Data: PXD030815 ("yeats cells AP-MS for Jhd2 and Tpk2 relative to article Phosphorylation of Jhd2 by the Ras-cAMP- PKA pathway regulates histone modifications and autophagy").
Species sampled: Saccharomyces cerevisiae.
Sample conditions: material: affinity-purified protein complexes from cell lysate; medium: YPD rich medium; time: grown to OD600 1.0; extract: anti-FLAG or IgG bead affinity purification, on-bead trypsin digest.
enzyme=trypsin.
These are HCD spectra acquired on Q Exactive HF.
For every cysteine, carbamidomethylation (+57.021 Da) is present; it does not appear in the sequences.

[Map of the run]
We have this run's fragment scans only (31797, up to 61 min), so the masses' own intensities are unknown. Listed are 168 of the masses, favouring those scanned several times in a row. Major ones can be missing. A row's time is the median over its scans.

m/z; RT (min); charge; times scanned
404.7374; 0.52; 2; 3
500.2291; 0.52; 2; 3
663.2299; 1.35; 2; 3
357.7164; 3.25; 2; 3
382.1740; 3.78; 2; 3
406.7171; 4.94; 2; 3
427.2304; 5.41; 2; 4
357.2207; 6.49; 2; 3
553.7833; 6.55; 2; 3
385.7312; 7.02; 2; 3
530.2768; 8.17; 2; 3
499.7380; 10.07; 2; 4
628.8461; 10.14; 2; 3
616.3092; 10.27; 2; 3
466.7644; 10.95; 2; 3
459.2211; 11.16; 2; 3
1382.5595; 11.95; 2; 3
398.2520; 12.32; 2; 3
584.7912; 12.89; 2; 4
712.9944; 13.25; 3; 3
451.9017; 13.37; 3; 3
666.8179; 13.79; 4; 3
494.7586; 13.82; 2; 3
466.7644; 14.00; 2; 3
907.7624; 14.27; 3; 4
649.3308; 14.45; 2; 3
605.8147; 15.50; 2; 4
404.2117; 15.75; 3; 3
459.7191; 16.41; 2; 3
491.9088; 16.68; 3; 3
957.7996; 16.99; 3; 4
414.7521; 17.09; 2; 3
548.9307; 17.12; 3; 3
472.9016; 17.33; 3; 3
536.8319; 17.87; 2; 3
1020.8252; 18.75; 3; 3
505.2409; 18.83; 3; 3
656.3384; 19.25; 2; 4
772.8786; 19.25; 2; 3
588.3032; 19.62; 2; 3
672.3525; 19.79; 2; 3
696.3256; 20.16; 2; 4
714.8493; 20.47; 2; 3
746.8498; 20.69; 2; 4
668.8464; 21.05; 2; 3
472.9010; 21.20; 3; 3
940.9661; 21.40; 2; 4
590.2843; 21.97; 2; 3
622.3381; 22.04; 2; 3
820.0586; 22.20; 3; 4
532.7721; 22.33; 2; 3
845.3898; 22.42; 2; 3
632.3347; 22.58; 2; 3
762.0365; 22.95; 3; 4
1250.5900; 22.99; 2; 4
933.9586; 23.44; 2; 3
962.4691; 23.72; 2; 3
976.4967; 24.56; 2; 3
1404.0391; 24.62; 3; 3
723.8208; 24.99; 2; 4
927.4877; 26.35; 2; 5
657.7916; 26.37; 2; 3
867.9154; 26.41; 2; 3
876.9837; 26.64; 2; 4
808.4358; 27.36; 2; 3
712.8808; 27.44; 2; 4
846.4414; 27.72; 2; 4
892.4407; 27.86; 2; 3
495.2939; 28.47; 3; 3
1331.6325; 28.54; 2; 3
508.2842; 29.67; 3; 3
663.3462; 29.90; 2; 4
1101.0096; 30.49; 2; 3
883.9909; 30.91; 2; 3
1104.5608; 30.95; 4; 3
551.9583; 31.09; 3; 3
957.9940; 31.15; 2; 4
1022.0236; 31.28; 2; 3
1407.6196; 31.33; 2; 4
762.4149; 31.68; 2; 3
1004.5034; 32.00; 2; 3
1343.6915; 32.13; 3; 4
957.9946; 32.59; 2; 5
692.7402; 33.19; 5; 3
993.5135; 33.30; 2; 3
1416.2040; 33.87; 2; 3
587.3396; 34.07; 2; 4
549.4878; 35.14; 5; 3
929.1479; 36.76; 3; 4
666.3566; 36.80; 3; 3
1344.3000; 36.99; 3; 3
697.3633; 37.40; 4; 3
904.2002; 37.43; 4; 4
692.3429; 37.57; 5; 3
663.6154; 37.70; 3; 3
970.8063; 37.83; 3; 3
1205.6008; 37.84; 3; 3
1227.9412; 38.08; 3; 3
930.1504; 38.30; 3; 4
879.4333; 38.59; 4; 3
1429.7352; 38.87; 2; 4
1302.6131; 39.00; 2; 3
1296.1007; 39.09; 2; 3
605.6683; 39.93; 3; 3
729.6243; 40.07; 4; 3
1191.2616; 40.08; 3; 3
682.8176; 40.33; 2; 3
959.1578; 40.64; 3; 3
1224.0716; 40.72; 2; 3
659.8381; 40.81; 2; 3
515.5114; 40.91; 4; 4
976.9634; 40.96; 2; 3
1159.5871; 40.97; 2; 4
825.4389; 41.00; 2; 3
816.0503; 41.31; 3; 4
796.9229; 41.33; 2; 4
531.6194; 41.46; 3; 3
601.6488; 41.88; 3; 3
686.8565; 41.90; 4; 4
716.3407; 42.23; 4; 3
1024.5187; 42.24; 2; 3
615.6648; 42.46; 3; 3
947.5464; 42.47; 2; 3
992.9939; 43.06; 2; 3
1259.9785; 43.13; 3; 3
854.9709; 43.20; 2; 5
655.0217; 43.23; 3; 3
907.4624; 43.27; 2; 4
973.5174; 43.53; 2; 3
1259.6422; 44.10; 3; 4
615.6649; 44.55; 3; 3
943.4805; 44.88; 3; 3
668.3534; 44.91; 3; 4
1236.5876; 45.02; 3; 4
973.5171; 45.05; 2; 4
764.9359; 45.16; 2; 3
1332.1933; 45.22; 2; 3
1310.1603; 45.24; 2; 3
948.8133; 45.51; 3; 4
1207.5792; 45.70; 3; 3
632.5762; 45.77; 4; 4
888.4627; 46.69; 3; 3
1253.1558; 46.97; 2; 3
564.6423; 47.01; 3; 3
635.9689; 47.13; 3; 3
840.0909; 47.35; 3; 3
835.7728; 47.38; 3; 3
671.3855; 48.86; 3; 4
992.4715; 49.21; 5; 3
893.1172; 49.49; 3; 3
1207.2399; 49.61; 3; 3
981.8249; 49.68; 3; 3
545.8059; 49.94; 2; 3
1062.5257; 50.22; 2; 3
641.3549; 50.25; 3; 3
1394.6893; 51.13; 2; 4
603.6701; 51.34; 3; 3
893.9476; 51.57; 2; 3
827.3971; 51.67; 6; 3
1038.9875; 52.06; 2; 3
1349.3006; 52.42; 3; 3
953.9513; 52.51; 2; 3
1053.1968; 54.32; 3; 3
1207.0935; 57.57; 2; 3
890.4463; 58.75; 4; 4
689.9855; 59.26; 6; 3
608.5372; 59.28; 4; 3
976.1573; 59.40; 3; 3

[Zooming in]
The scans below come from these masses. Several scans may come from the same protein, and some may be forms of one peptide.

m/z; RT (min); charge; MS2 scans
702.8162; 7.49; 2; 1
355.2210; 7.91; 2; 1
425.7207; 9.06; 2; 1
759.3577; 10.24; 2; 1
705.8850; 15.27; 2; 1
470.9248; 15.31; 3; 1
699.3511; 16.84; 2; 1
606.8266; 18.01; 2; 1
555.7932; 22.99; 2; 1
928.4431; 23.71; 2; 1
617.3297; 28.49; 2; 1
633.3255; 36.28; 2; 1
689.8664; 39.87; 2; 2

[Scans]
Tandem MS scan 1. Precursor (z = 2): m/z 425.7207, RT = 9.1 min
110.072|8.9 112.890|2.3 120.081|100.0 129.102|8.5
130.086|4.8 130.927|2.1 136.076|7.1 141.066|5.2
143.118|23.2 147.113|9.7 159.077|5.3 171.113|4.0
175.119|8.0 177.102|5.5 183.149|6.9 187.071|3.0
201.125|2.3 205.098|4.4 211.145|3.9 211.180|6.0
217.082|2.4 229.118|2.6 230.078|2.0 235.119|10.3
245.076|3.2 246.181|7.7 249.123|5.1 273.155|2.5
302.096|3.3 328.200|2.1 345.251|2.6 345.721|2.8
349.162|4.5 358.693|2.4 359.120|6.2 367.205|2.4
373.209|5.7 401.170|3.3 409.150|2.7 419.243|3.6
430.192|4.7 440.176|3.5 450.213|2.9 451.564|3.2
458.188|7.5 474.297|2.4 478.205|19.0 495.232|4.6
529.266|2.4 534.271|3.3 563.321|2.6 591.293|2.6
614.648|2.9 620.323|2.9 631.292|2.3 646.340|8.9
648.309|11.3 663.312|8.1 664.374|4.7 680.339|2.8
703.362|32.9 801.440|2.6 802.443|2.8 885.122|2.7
Proposed peptide: FGGDEVVK, 0.99
Source protein: Malate dehydrogenase, mitochondrial (MDH1, P17505)
Annotated peaks: imm F (120.08), y7 (703.36), y1 (147.11), y6 (646.34), y1-H2O (129.10), y2 (246.18), int(GGDE) (359.12), a2 (177.10), y1-NH3 (130.09), b2 (205.10), int(GDE) (302.10), int(GDEV) (401.17), int(DE) (245.08), int(EV) (229.12), y3 (345.25), int(DE-CO) (217.08), y4 (474.30), int(EV-CO) (201.13), int(GGD) (230.08)

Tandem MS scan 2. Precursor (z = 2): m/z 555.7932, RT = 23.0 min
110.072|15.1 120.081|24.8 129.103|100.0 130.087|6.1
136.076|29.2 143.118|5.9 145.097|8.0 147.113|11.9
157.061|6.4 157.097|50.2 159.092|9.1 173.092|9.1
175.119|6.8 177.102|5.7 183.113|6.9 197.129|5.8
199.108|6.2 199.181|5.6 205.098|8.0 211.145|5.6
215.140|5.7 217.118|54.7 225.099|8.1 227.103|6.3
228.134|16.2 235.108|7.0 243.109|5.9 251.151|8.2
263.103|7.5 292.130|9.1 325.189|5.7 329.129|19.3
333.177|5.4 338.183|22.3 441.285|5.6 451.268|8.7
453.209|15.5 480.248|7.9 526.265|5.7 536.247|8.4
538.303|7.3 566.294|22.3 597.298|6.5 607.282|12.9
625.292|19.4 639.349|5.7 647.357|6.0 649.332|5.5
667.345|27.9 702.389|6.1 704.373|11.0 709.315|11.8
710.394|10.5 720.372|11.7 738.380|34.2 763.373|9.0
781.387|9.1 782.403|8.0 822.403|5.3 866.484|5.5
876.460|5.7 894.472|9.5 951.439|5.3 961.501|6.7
Proposed peptide: GVATDLSHIPT, 0.99
Source protein: Malate dehydrogenase, mitochondrial (MDH1, P17505)
Annotated peaks: a2 (129.10), y2 (217.12), b2 (157.10), int(LSH) (338.18), b3 (228.13), int(DLSH) (453.21), imm H (110.07), b9 (894.47), b8 (781.39), b8-H2O (763.37), int(LSHI) (451.27), y7 (782.40), y2-H2O (199.11), b9-H2O (876.46), y6-H2O++ (325.19)

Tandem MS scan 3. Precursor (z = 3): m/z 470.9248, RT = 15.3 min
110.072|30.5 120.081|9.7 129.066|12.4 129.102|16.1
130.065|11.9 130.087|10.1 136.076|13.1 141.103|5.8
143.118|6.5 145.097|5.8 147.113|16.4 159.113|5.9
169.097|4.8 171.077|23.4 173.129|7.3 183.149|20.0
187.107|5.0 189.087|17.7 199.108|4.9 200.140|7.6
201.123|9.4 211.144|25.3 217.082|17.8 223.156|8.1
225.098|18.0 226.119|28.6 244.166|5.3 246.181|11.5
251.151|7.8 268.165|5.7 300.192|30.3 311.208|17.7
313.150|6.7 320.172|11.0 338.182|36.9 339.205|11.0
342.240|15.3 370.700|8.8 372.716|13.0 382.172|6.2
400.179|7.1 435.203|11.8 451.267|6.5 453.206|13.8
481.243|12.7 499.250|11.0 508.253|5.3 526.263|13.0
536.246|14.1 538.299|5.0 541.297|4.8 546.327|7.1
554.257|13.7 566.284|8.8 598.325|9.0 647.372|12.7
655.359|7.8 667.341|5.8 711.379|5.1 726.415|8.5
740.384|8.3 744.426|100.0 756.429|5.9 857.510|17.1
Proposed peptide: TDLSHIPTNSVVK, 0.99
Source protein: Malate dehydrogenase, mitochondrial (MDH1, P17505)
Annotated peaks: y7 (744.43), int(LSH) (338.18), imm H (110.07), b2 (217.08), a2 (189.09), y8 (857.51), y1 (147.11), y1-H2O (129.10), b5-H2O (536.25), int(DLSH) (453.21), b5 (554.26), y7++ (372.72), a5 (526.26), b9-H2O++ (481.24), y6 (647.37), y2 (246.18), int(LSH-H2O) (320.17), int(PTNSV) (499.25), y1-NH3 (130.09), y7-H2O (726.42), y12++ (655.36), y3++ (173.13), y5 (546.33), int(PTN) (313.15), int(LSHI) (451.27), b6 (667.34)

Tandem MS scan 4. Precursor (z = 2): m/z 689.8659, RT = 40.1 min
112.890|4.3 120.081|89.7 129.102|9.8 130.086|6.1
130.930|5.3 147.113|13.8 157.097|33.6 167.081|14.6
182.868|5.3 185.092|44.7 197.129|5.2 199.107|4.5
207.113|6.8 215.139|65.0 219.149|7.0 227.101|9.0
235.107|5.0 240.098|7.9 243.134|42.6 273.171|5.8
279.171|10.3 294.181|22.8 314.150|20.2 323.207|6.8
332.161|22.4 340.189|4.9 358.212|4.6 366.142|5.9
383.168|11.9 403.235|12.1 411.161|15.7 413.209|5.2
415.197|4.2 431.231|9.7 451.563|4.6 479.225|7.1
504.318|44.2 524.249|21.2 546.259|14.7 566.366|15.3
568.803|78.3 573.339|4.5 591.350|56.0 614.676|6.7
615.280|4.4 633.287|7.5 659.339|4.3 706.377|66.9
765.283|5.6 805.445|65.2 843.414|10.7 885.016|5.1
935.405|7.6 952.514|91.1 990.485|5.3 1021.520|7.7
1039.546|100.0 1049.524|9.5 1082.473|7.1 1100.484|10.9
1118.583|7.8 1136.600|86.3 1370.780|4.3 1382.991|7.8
Proposed peptide: IEPSFVDSPLFK, 0.99
Source protein: Malate dehydrogenase, mitochondrial (MDH1, P17505)
Annotated peaks: y9 (1039.55), y8 (952.51), imm F (120.08), y10 (1136.60), y10++ (568.80), y6 (706.38), y7 (805.45), a2 (215.14), y5 (591.35), int(PS) (185.09), y4 (504.32), b2 (243.13), int(PS-CO) (157.10), y2 (294.18), int(PSF) (332.16), int(PSF-H2O) (314.15), int(PSFVD) (546.26), int(PS-H2O) (167.08), y1 (147.11), y1-H2O (129.10), int(PSFV) (431.23), int(EP) (227.10), y10-H2O (1118.58), int(PSFVDS) (633.29), int(SF-CO) (207.11), y1-NH3 (130.09), int(SF) (235.11), b3 (340.19), int(PLF) (358.21), int(EP-CO) (199.11), y5-H2O (573.34)

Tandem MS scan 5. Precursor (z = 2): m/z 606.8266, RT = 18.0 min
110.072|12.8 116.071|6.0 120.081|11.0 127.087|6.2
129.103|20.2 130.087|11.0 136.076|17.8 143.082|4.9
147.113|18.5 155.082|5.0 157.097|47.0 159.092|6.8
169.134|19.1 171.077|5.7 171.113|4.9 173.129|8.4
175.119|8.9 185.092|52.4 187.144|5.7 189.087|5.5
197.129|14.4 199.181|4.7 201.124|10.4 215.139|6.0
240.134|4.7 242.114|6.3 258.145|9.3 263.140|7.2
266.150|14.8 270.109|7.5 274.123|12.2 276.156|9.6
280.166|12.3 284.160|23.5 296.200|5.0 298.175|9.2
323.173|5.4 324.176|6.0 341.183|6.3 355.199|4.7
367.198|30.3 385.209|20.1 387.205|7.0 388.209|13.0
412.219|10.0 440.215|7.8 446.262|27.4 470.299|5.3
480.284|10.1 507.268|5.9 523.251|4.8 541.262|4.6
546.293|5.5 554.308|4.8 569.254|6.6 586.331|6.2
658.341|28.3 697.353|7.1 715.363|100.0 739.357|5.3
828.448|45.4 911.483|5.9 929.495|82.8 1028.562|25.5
Proposed peptide: SPVTLGPDGIEK, 0.99
Source protein: Malate dehydrogenase, mitochondrial (MDH1, P17505)
Annotated peaks: y7 (715.36), y9 (929.50), b2 (185.09), a2 (157.10), y8 (828.45), b4-H2O (367.20), y6 (658.34), y4 (446.26), y10 (1028.56), b3 (284.16), y1-H2O (129.10), b4 (385.21), int(PV-CO) (169.13), y1 (147.11), b3-H2O (266.15), int(PV) (197.13), int(PVT-H2O) (280.17), y1-NH3 (130.09), int(VT) (201.12), b5-H2O (480.28), y2 (276.16), y2-H2O (258.15), int(PVT) (298.18), int(VT-CO) (173.13), int(GPD) (270.11), y7-H2O (697.35), int(GP-CO) (127.09), int(TL) (215.14), y9-H2O (911.48), int(TL-CO) (187.14), int(GP) (155.08), int(LG) (171.11), y11-H2O++ (554.31)

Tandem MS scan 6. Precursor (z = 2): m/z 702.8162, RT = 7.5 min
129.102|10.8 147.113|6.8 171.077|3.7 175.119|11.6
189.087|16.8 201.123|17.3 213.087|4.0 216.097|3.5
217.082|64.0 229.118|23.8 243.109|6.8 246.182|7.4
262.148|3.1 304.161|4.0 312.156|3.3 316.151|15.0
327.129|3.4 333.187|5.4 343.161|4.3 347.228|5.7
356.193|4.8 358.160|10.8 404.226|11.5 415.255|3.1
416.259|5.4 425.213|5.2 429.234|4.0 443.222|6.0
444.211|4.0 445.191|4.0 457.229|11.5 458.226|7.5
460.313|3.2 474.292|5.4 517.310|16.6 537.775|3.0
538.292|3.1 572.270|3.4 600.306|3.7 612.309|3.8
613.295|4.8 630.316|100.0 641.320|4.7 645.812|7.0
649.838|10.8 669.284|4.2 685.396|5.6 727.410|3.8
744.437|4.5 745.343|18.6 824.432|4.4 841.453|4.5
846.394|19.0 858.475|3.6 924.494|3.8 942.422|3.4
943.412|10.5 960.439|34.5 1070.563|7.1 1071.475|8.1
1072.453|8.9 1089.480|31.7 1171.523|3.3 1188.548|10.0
Proposed peptide: SEVENTDPTQER, 0.99
Source protein: Malate dehydrogenase, mitochondrial (MDH1, P17505)
Annotated peaks: y5 (630.32), b2 (217.08), y8 (960.44), y9 (1089.48), int(EV) (229.12), y7 (846.39), y6 (745.34), int(EV-CO) (201.12), a2 (189.09), b3 (316.15), y1 (175.12), int(EVE) (358.16), y8-NH3 (943.41), y10 (1188.55), y9-NH3 (1072.45), y9-H2O (1071.48), y5-NH3 (613.30), int(VEN) (343.16), b4 (445.19), y2 (304.16), int(VENT) (444.21), int(DP) (213.09), y5-H2O (612.31), int(NT) (216.10), y8-H2O (942.42), y10-NH3 (1171.52)

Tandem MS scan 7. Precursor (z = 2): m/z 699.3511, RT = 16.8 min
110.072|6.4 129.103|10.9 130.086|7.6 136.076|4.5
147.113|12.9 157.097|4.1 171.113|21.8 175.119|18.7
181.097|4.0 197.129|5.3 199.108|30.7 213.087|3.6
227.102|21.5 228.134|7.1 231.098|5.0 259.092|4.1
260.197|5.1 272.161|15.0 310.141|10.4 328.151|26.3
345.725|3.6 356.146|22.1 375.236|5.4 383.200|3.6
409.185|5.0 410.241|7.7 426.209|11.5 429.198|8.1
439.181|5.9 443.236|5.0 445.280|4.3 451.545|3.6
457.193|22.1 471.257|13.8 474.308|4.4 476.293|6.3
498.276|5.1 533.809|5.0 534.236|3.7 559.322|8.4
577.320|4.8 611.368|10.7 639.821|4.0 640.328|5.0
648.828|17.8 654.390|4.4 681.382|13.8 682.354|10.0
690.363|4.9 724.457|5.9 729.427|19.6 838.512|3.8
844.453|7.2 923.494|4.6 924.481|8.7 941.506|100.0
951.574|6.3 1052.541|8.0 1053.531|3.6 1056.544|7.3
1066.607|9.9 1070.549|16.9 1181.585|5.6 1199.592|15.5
Proposed peptide: TPEEPDGLNNALK, 0.99
Source protein: Malate dehydrogenase, mitochondrial (MDH1, P17505)
Annotated peaks: y9 (941.51), b2 (199.11), b3 (328.15), b4 (457.19), int(PEE) (356.15), a2 (171.11), int(PE) (227.10), y7 (729.43), y12++ (648.83), y10 (1070.55), y11 (1199.59), y9++ (471.26), y1 (147.11), y1-H2O (129.10), b3-H2O (310.14), y9-NH3 (924.48), y5 (559.32), a4 (429.20), y10-H2O (1052.54), y1-NH3 (130.09), y8 (844.45), int(LN) (228.13), b4-H2O (439.18), y11-H2O (1181.59), y2 (260.20), int(EE-CO) (231.10), y12-H2O++ M+1 (640.33), y9-H2O (923.49), y4 (445.28), int(EE) (259.09), y12-H2O++ (639.82), b2-H2O (181.10), int(PD) (213.09), y10-NH3 (1053.53)

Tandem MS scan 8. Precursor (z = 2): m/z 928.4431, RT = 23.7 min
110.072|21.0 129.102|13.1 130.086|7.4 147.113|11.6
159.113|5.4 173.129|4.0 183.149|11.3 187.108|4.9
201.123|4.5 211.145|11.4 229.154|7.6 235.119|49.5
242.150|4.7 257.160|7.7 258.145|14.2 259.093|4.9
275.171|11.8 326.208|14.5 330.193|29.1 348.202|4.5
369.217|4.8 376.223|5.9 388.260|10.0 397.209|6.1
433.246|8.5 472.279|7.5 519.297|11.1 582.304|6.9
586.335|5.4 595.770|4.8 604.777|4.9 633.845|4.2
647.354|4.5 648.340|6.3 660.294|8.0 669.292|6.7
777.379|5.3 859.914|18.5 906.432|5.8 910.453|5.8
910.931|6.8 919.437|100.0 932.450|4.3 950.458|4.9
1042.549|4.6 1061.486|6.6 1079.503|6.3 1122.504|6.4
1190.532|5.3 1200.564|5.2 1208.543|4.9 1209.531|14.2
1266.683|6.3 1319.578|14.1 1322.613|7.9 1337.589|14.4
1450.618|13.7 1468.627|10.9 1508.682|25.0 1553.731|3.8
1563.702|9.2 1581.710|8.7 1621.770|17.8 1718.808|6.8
Proposed peptide: HPIGELSSEEEEMLQK, 0.99
Source protein: Malate dehydrogenase, mitochondrial (MDH1, P17505)
Annotated peaks: parent-H2O++ (919.44), b2 (235.12), b3-H2O (330.19), y13 (1508.68), imm H (110.07), y15++ (859.91), y14 (1621.77), b12 (1337.59), y2-NH3 (258.15), y10 (1209.53), b12-H2O (1319.58), b13-H2O (1450.62), y1-H2O (129.10), y2 (275.17), y1 (147.11), int(PI) (211.15), int(PI-CO) (183.15), y4 (519.30), b13 (1468.63), y3 (388.26), b14-H2O (1563.70), b14 (1581.71), b12-H2O++ (660.29), y11 (1322.61), y2-H2O (257.16), y1-NH3 (130.09), y15 (1718.81), b12++ (669.29), b10-H2O (1061.49), y9 (1122.50), y5 (648.34), b10 (1079.50), int(PIGE) (397.21), y7 (906.43), b11-H2O (1190.53), y6 (777.38), b11++ (604.78), b11 (1208.54), int(EE) (259.09), b9 (950.46), b11-H2O++ (595.77), int(LQ) (242.15), b6 (647.35), int(LS) (201.12), b3 (348.20), b9-H2O (932.45), int(LS-CO) (173.13)

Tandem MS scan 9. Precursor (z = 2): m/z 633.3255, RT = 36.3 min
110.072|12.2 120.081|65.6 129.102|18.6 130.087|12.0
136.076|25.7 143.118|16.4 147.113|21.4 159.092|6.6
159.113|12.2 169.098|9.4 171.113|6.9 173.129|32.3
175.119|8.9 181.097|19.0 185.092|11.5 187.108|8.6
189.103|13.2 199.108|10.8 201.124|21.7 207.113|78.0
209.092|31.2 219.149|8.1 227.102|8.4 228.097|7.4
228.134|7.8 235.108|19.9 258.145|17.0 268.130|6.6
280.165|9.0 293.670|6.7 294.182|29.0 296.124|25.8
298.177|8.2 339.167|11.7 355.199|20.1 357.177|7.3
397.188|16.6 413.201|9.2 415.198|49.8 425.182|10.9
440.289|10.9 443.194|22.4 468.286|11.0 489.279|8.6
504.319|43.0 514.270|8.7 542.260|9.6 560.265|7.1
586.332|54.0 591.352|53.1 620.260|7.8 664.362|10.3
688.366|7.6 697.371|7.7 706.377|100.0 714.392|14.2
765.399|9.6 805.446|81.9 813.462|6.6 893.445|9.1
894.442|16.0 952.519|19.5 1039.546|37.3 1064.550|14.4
Against scan 4, the neutral mass is about 113.08 Da lighter. The peaks in common include scan 4's y1, y2, y4, y5, y6, y7, y8 and y9. Shifted by that mass: that scan's b3 to 227.10 (b2 here).
Proposed peptide: EPSFVDSPLFK, 0.99
Source protein: Malate dehydrogenase, mitochondrial (MDH1, P17505)
Annotated peaks: y6 (706.38), y7 (805.45), int(SF-CO) (207.11), imm F (120.08), y5 (591.35), y4 (504.32), y9 (1039.55), b2-H2O (209.09), y2 (294.18), b3-H2O (296.12), b4-H2O (443.19), y1 (147.11), int(SF) (235.11), y8 (952.52), y1-H2O (129.10), y1-NH3 (130.09), int(PS) (185.09), a2 (199.11), b5-H2O (542.26), int(DSPL) (413.20), int(SPL-H2O) (280.17), b2 (227.10), int(SPL) (298.18), y6-H2O (688.37)

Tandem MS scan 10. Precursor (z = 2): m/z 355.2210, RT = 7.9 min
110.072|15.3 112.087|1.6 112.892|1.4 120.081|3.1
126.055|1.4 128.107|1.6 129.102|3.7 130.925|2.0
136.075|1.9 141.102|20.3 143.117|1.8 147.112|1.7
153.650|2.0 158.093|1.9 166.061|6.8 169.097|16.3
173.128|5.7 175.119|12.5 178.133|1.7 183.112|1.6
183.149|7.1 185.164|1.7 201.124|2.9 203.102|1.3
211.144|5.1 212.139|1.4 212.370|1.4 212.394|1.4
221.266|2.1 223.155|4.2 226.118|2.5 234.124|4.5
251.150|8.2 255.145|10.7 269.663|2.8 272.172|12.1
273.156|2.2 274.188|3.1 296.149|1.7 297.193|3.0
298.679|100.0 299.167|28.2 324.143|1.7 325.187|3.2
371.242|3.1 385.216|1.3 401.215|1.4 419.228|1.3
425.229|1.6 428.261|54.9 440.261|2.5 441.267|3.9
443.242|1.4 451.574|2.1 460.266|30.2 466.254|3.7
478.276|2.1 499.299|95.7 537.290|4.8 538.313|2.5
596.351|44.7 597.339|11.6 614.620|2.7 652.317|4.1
Proposed peptide: IPAGVPR, 0.99
Source protein: Malate dehydrogenase, mitochondrial (MDH1, P17505) (or a close relative)
Annotated peaks: y6++ (298.68), y5 (499.30), y4 (428.26), y6 (596.35), int(PA-CO) (141.10), int(PA) (169.10), y1 (175.12), y2 (272.17), y2-NH3 (255.15), a2 (183.15), b2 (211.14), int(PAGV) (325.19), y3 (371.24), int(PAG) (226.12), y1-NH3 (158.09), imm R-NH3 (112.09)

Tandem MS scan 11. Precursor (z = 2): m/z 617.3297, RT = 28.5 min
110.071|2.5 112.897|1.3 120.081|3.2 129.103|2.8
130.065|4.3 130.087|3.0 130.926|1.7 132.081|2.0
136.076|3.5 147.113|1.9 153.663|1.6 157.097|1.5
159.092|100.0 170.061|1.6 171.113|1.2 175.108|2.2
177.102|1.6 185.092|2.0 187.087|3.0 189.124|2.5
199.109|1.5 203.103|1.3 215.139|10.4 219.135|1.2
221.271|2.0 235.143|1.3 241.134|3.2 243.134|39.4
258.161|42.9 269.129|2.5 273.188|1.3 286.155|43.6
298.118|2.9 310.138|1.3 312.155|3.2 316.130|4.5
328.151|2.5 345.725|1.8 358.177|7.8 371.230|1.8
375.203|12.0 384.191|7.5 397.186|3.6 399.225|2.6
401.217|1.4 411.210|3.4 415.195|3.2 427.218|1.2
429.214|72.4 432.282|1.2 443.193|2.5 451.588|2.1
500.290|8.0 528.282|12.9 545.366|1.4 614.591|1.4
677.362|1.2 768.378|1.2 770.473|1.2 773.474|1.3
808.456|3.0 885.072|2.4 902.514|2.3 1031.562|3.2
Proposed peptide: TTEEDIISVVK, 0.75
Source protein: Myosin-2 (MYO2, P19524), if the peptide is right
Annotated peaks: y9 (1031.56), y1-NH3 (130.09), y1-H2O (129.10), y8 (902.51), a2 (175.11), b2-H2O (185.09), y1 (147.11), y5 (545.37), y5++ (273.19), b2 (203.10), y7 (773.47), y4 (432.28)

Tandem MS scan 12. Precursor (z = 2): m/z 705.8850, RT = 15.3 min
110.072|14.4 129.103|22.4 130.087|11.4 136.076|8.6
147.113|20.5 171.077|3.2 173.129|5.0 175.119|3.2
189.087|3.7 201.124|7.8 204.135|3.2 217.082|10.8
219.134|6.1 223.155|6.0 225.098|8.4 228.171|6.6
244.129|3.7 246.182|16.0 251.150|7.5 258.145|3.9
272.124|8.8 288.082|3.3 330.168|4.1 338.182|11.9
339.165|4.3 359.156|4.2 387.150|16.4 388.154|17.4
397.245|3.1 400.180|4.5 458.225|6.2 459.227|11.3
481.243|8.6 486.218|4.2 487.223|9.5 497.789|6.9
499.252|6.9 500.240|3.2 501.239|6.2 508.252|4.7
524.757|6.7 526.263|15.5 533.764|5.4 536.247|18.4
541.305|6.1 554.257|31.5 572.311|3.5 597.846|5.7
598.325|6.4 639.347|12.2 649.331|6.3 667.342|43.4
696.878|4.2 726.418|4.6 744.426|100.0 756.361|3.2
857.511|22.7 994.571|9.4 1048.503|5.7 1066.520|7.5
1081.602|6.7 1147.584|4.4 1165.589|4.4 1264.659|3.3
Same neutral mass as scan 3, in a different charge state and at about the same time. Recurring here: that scan's b2, b5, b6, y1, y2, y7 and y8.
Proposed peptide: TDLSHIPTNSVVK, 0.99
Source protein: Malate dehydrogenase, mitochondrial (MDH1, P17505)
Annotated peaks: y7 (744.43), b6 (667.34), b5 (554.26), y8 (857.51), y1-H2O (129.10), y1 (147.11), b5-H2O (536.25), y2 (246.18), a5 (526.26), imm H (110.07), a6 (639.35), int(LSH) (338.18), y1-NH3 (130.09), b2 (217.08), y9 (994.57), b9-H2O++ (481.24), int(SH) (225.10), int(LS) (201.12), int(HI) (251.15), b10 (1066.52), y9++ (497.79), int(PTNSV) (499.25), b10-H2O++ (524.76), y10 (1081.60), y2-H2O (228.17), int(PTNSVV) (598.33), b6-H2O (649.33), y10++ (541.31), int(HI-CO) (223.16), y11++ (597.85), b10-H2O (1048.50), b10++ (533.76), int(LS-CO) (173.13), y7-H2O (726.42), int(PTNS) (400.18), b11-H2O (1147.58), b11 (1165.59), parent-H2O++ (696.88), b3 (330.17), a2 (189.09), b12 (1264.66)

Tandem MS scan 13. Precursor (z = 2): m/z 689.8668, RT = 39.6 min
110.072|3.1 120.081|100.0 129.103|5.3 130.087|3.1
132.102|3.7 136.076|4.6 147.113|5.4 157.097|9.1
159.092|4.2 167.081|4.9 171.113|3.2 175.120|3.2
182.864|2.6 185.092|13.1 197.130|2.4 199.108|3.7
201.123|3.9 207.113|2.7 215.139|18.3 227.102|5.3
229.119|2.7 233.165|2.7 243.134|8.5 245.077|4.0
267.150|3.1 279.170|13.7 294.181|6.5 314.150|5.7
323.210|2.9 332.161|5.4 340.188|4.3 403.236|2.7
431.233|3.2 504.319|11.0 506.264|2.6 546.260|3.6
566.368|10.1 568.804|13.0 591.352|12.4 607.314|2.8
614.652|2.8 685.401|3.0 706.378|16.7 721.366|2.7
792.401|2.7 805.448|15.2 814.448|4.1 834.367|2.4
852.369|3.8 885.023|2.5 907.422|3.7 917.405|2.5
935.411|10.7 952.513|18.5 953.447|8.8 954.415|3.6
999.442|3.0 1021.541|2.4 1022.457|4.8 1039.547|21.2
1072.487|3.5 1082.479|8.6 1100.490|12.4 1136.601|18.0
Same precursor as scan 4. Shared peaks include scan 4's y4, y5, y6, y7, y8, y9, y10 and y10++.
Proposed peptide: IEPSFVDSPLFK, 0.99
Source protein: Malate dehydrogenase, mitochondrial (MDH1, P17505)
Annotated peaks: imm F (120.08), y9 (1039.55), y8 (952.51), a2 (215.14), y10 (1136.60), y6 (706.38), y7 (805.45), int(PS) (185.09), y10++ (568.80), y5 (591.35), y4 (504.32), int(PS-CO) (157.10), b2 (243.13), y2 (294.18), int(PSF-H2O) (314.15), y1 (147.11), int(PSF) (332.16), int(EP) (227.10), y1-H2O (129.10), int(PS-H2O) (167.08), b3 (340.19), int(EP-CO) (199.11), int(PSFVD) (546.26), int(PSFV) (431.23), y1-NH3 (130.09), y9-H2O (1021.54)

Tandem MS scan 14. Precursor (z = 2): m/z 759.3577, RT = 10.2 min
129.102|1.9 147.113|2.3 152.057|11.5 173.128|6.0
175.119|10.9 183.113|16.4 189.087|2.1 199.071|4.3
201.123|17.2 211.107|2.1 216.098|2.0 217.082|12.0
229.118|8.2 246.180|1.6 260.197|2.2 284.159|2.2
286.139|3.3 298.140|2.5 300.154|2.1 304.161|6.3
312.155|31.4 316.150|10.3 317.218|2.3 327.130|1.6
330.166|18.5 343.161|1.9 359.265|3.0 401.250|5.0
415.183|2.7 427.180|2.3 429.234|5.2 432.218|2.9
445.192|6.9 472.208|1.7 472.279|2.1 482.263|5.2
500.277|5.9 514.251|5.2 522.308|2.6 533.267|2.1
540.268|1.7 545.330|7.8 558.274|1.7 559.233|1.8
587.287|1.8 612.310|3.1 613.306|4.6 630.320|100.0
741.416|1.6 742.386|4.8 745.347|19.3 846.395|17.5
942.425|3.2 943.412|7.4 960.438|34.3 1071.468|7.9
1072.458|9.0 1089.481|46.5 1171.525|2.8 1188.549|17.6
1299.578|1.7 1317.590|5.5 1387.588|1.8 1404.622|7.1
Relative to scan 6, the neutral mass is about 113.08 Da heavier. Shared peaks include that scan's y1, y2, y5, y6, y7, y8, y9 and y10. Moved by the same mass: scan 6's b2 to 330.17 (b3 here), b3 to 429.23 (b4 here), b4 to 558.27 (b5 here).
Proposed peptide: ISEVENTDPTQER, 0.99
Source protein: Malate dehydrogenase, mitochondrial (MDH1, P17505)
Annotated peaks: y5 (630.32), y9 (1089.48), y8 (960.44), b3-H2O (312.16), y6 (745.35), b3 (330.17), y10 (1188.55), y7 (846.40), b2 (201.12), b2-H2O (183.11), int(SE) (217.08), y1 (175.12), int(SEV) (316.15), y9-NH3 (1072.46), int(EV) (229.12), y9-H2O (1071.47), y8-NH3 (943.41), y12 (1404.62), int(SEVE) (445.19), y2 (304.16), a2 (173.13), y11 (1317.59), b4 (429.23), int(SE-H2O) (199.07), y8-H2O (942.43), y5-H2O (612.31), y3 (432.22), y10-NH3 (1171.53), y7-NH3++ (415.18), int(SEV-H2O) (298.14), y4 (533.27), int(EV-H2O) (211.11), int(SE-CO) (189.09), int(NT) (216.10), int(VEN) (343.16), y12-NH3 (1387.59), y11-H2O (1299.58), b5 (558.27), y8-NH3++ (472.21), b5-H2O (540.27)

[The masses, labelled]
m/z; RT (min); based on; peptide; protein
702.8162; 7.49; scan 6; SEVENTDPTQER; MDH1
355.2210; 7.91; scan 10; IPAGVPR; MDH1 (or a close relative)
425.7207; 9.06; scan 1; FGGDEVVK; MDH1
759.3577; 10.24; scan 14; ISEVENTDPTQER; MDH1
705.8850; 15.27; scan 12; TDLSHIPTNSVVK; MDH1
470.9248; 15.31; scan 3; TDLSHIPTNSVVK; MDH1
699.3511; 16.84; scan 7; TPEEPDGLNNALK; MDH1
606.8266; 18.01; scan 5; SPVTLGPDGIEK; MDH1
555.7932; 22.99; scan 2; GVATDLSHIPT; MDH1
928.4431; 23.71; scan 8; HPIGELSSEEEEMLQK; MDH1
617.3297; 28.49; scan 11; TTEEDIISVVK (uncertain); MYO2, if the peptide is right
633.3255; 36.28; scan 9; EPSFVDSPLFK; MDH1
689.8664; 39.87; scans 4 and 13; IEPSFVDSPLFK; MDH1

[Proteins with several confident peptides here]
- Scans 1, 2, 3, 4, 5, 6, 7, 8, 9, 10, 12, 13 and 14: 11 peptides of Malate dehydrogenase, mitochondrial (MDH1, P17505). These scans cover residues 56-71, 74-86, 93-99, 176-188, 226-233, 267-278, 287-298 and 300-315 of its 334 residues. 1 of the peptides could also come from a close relative.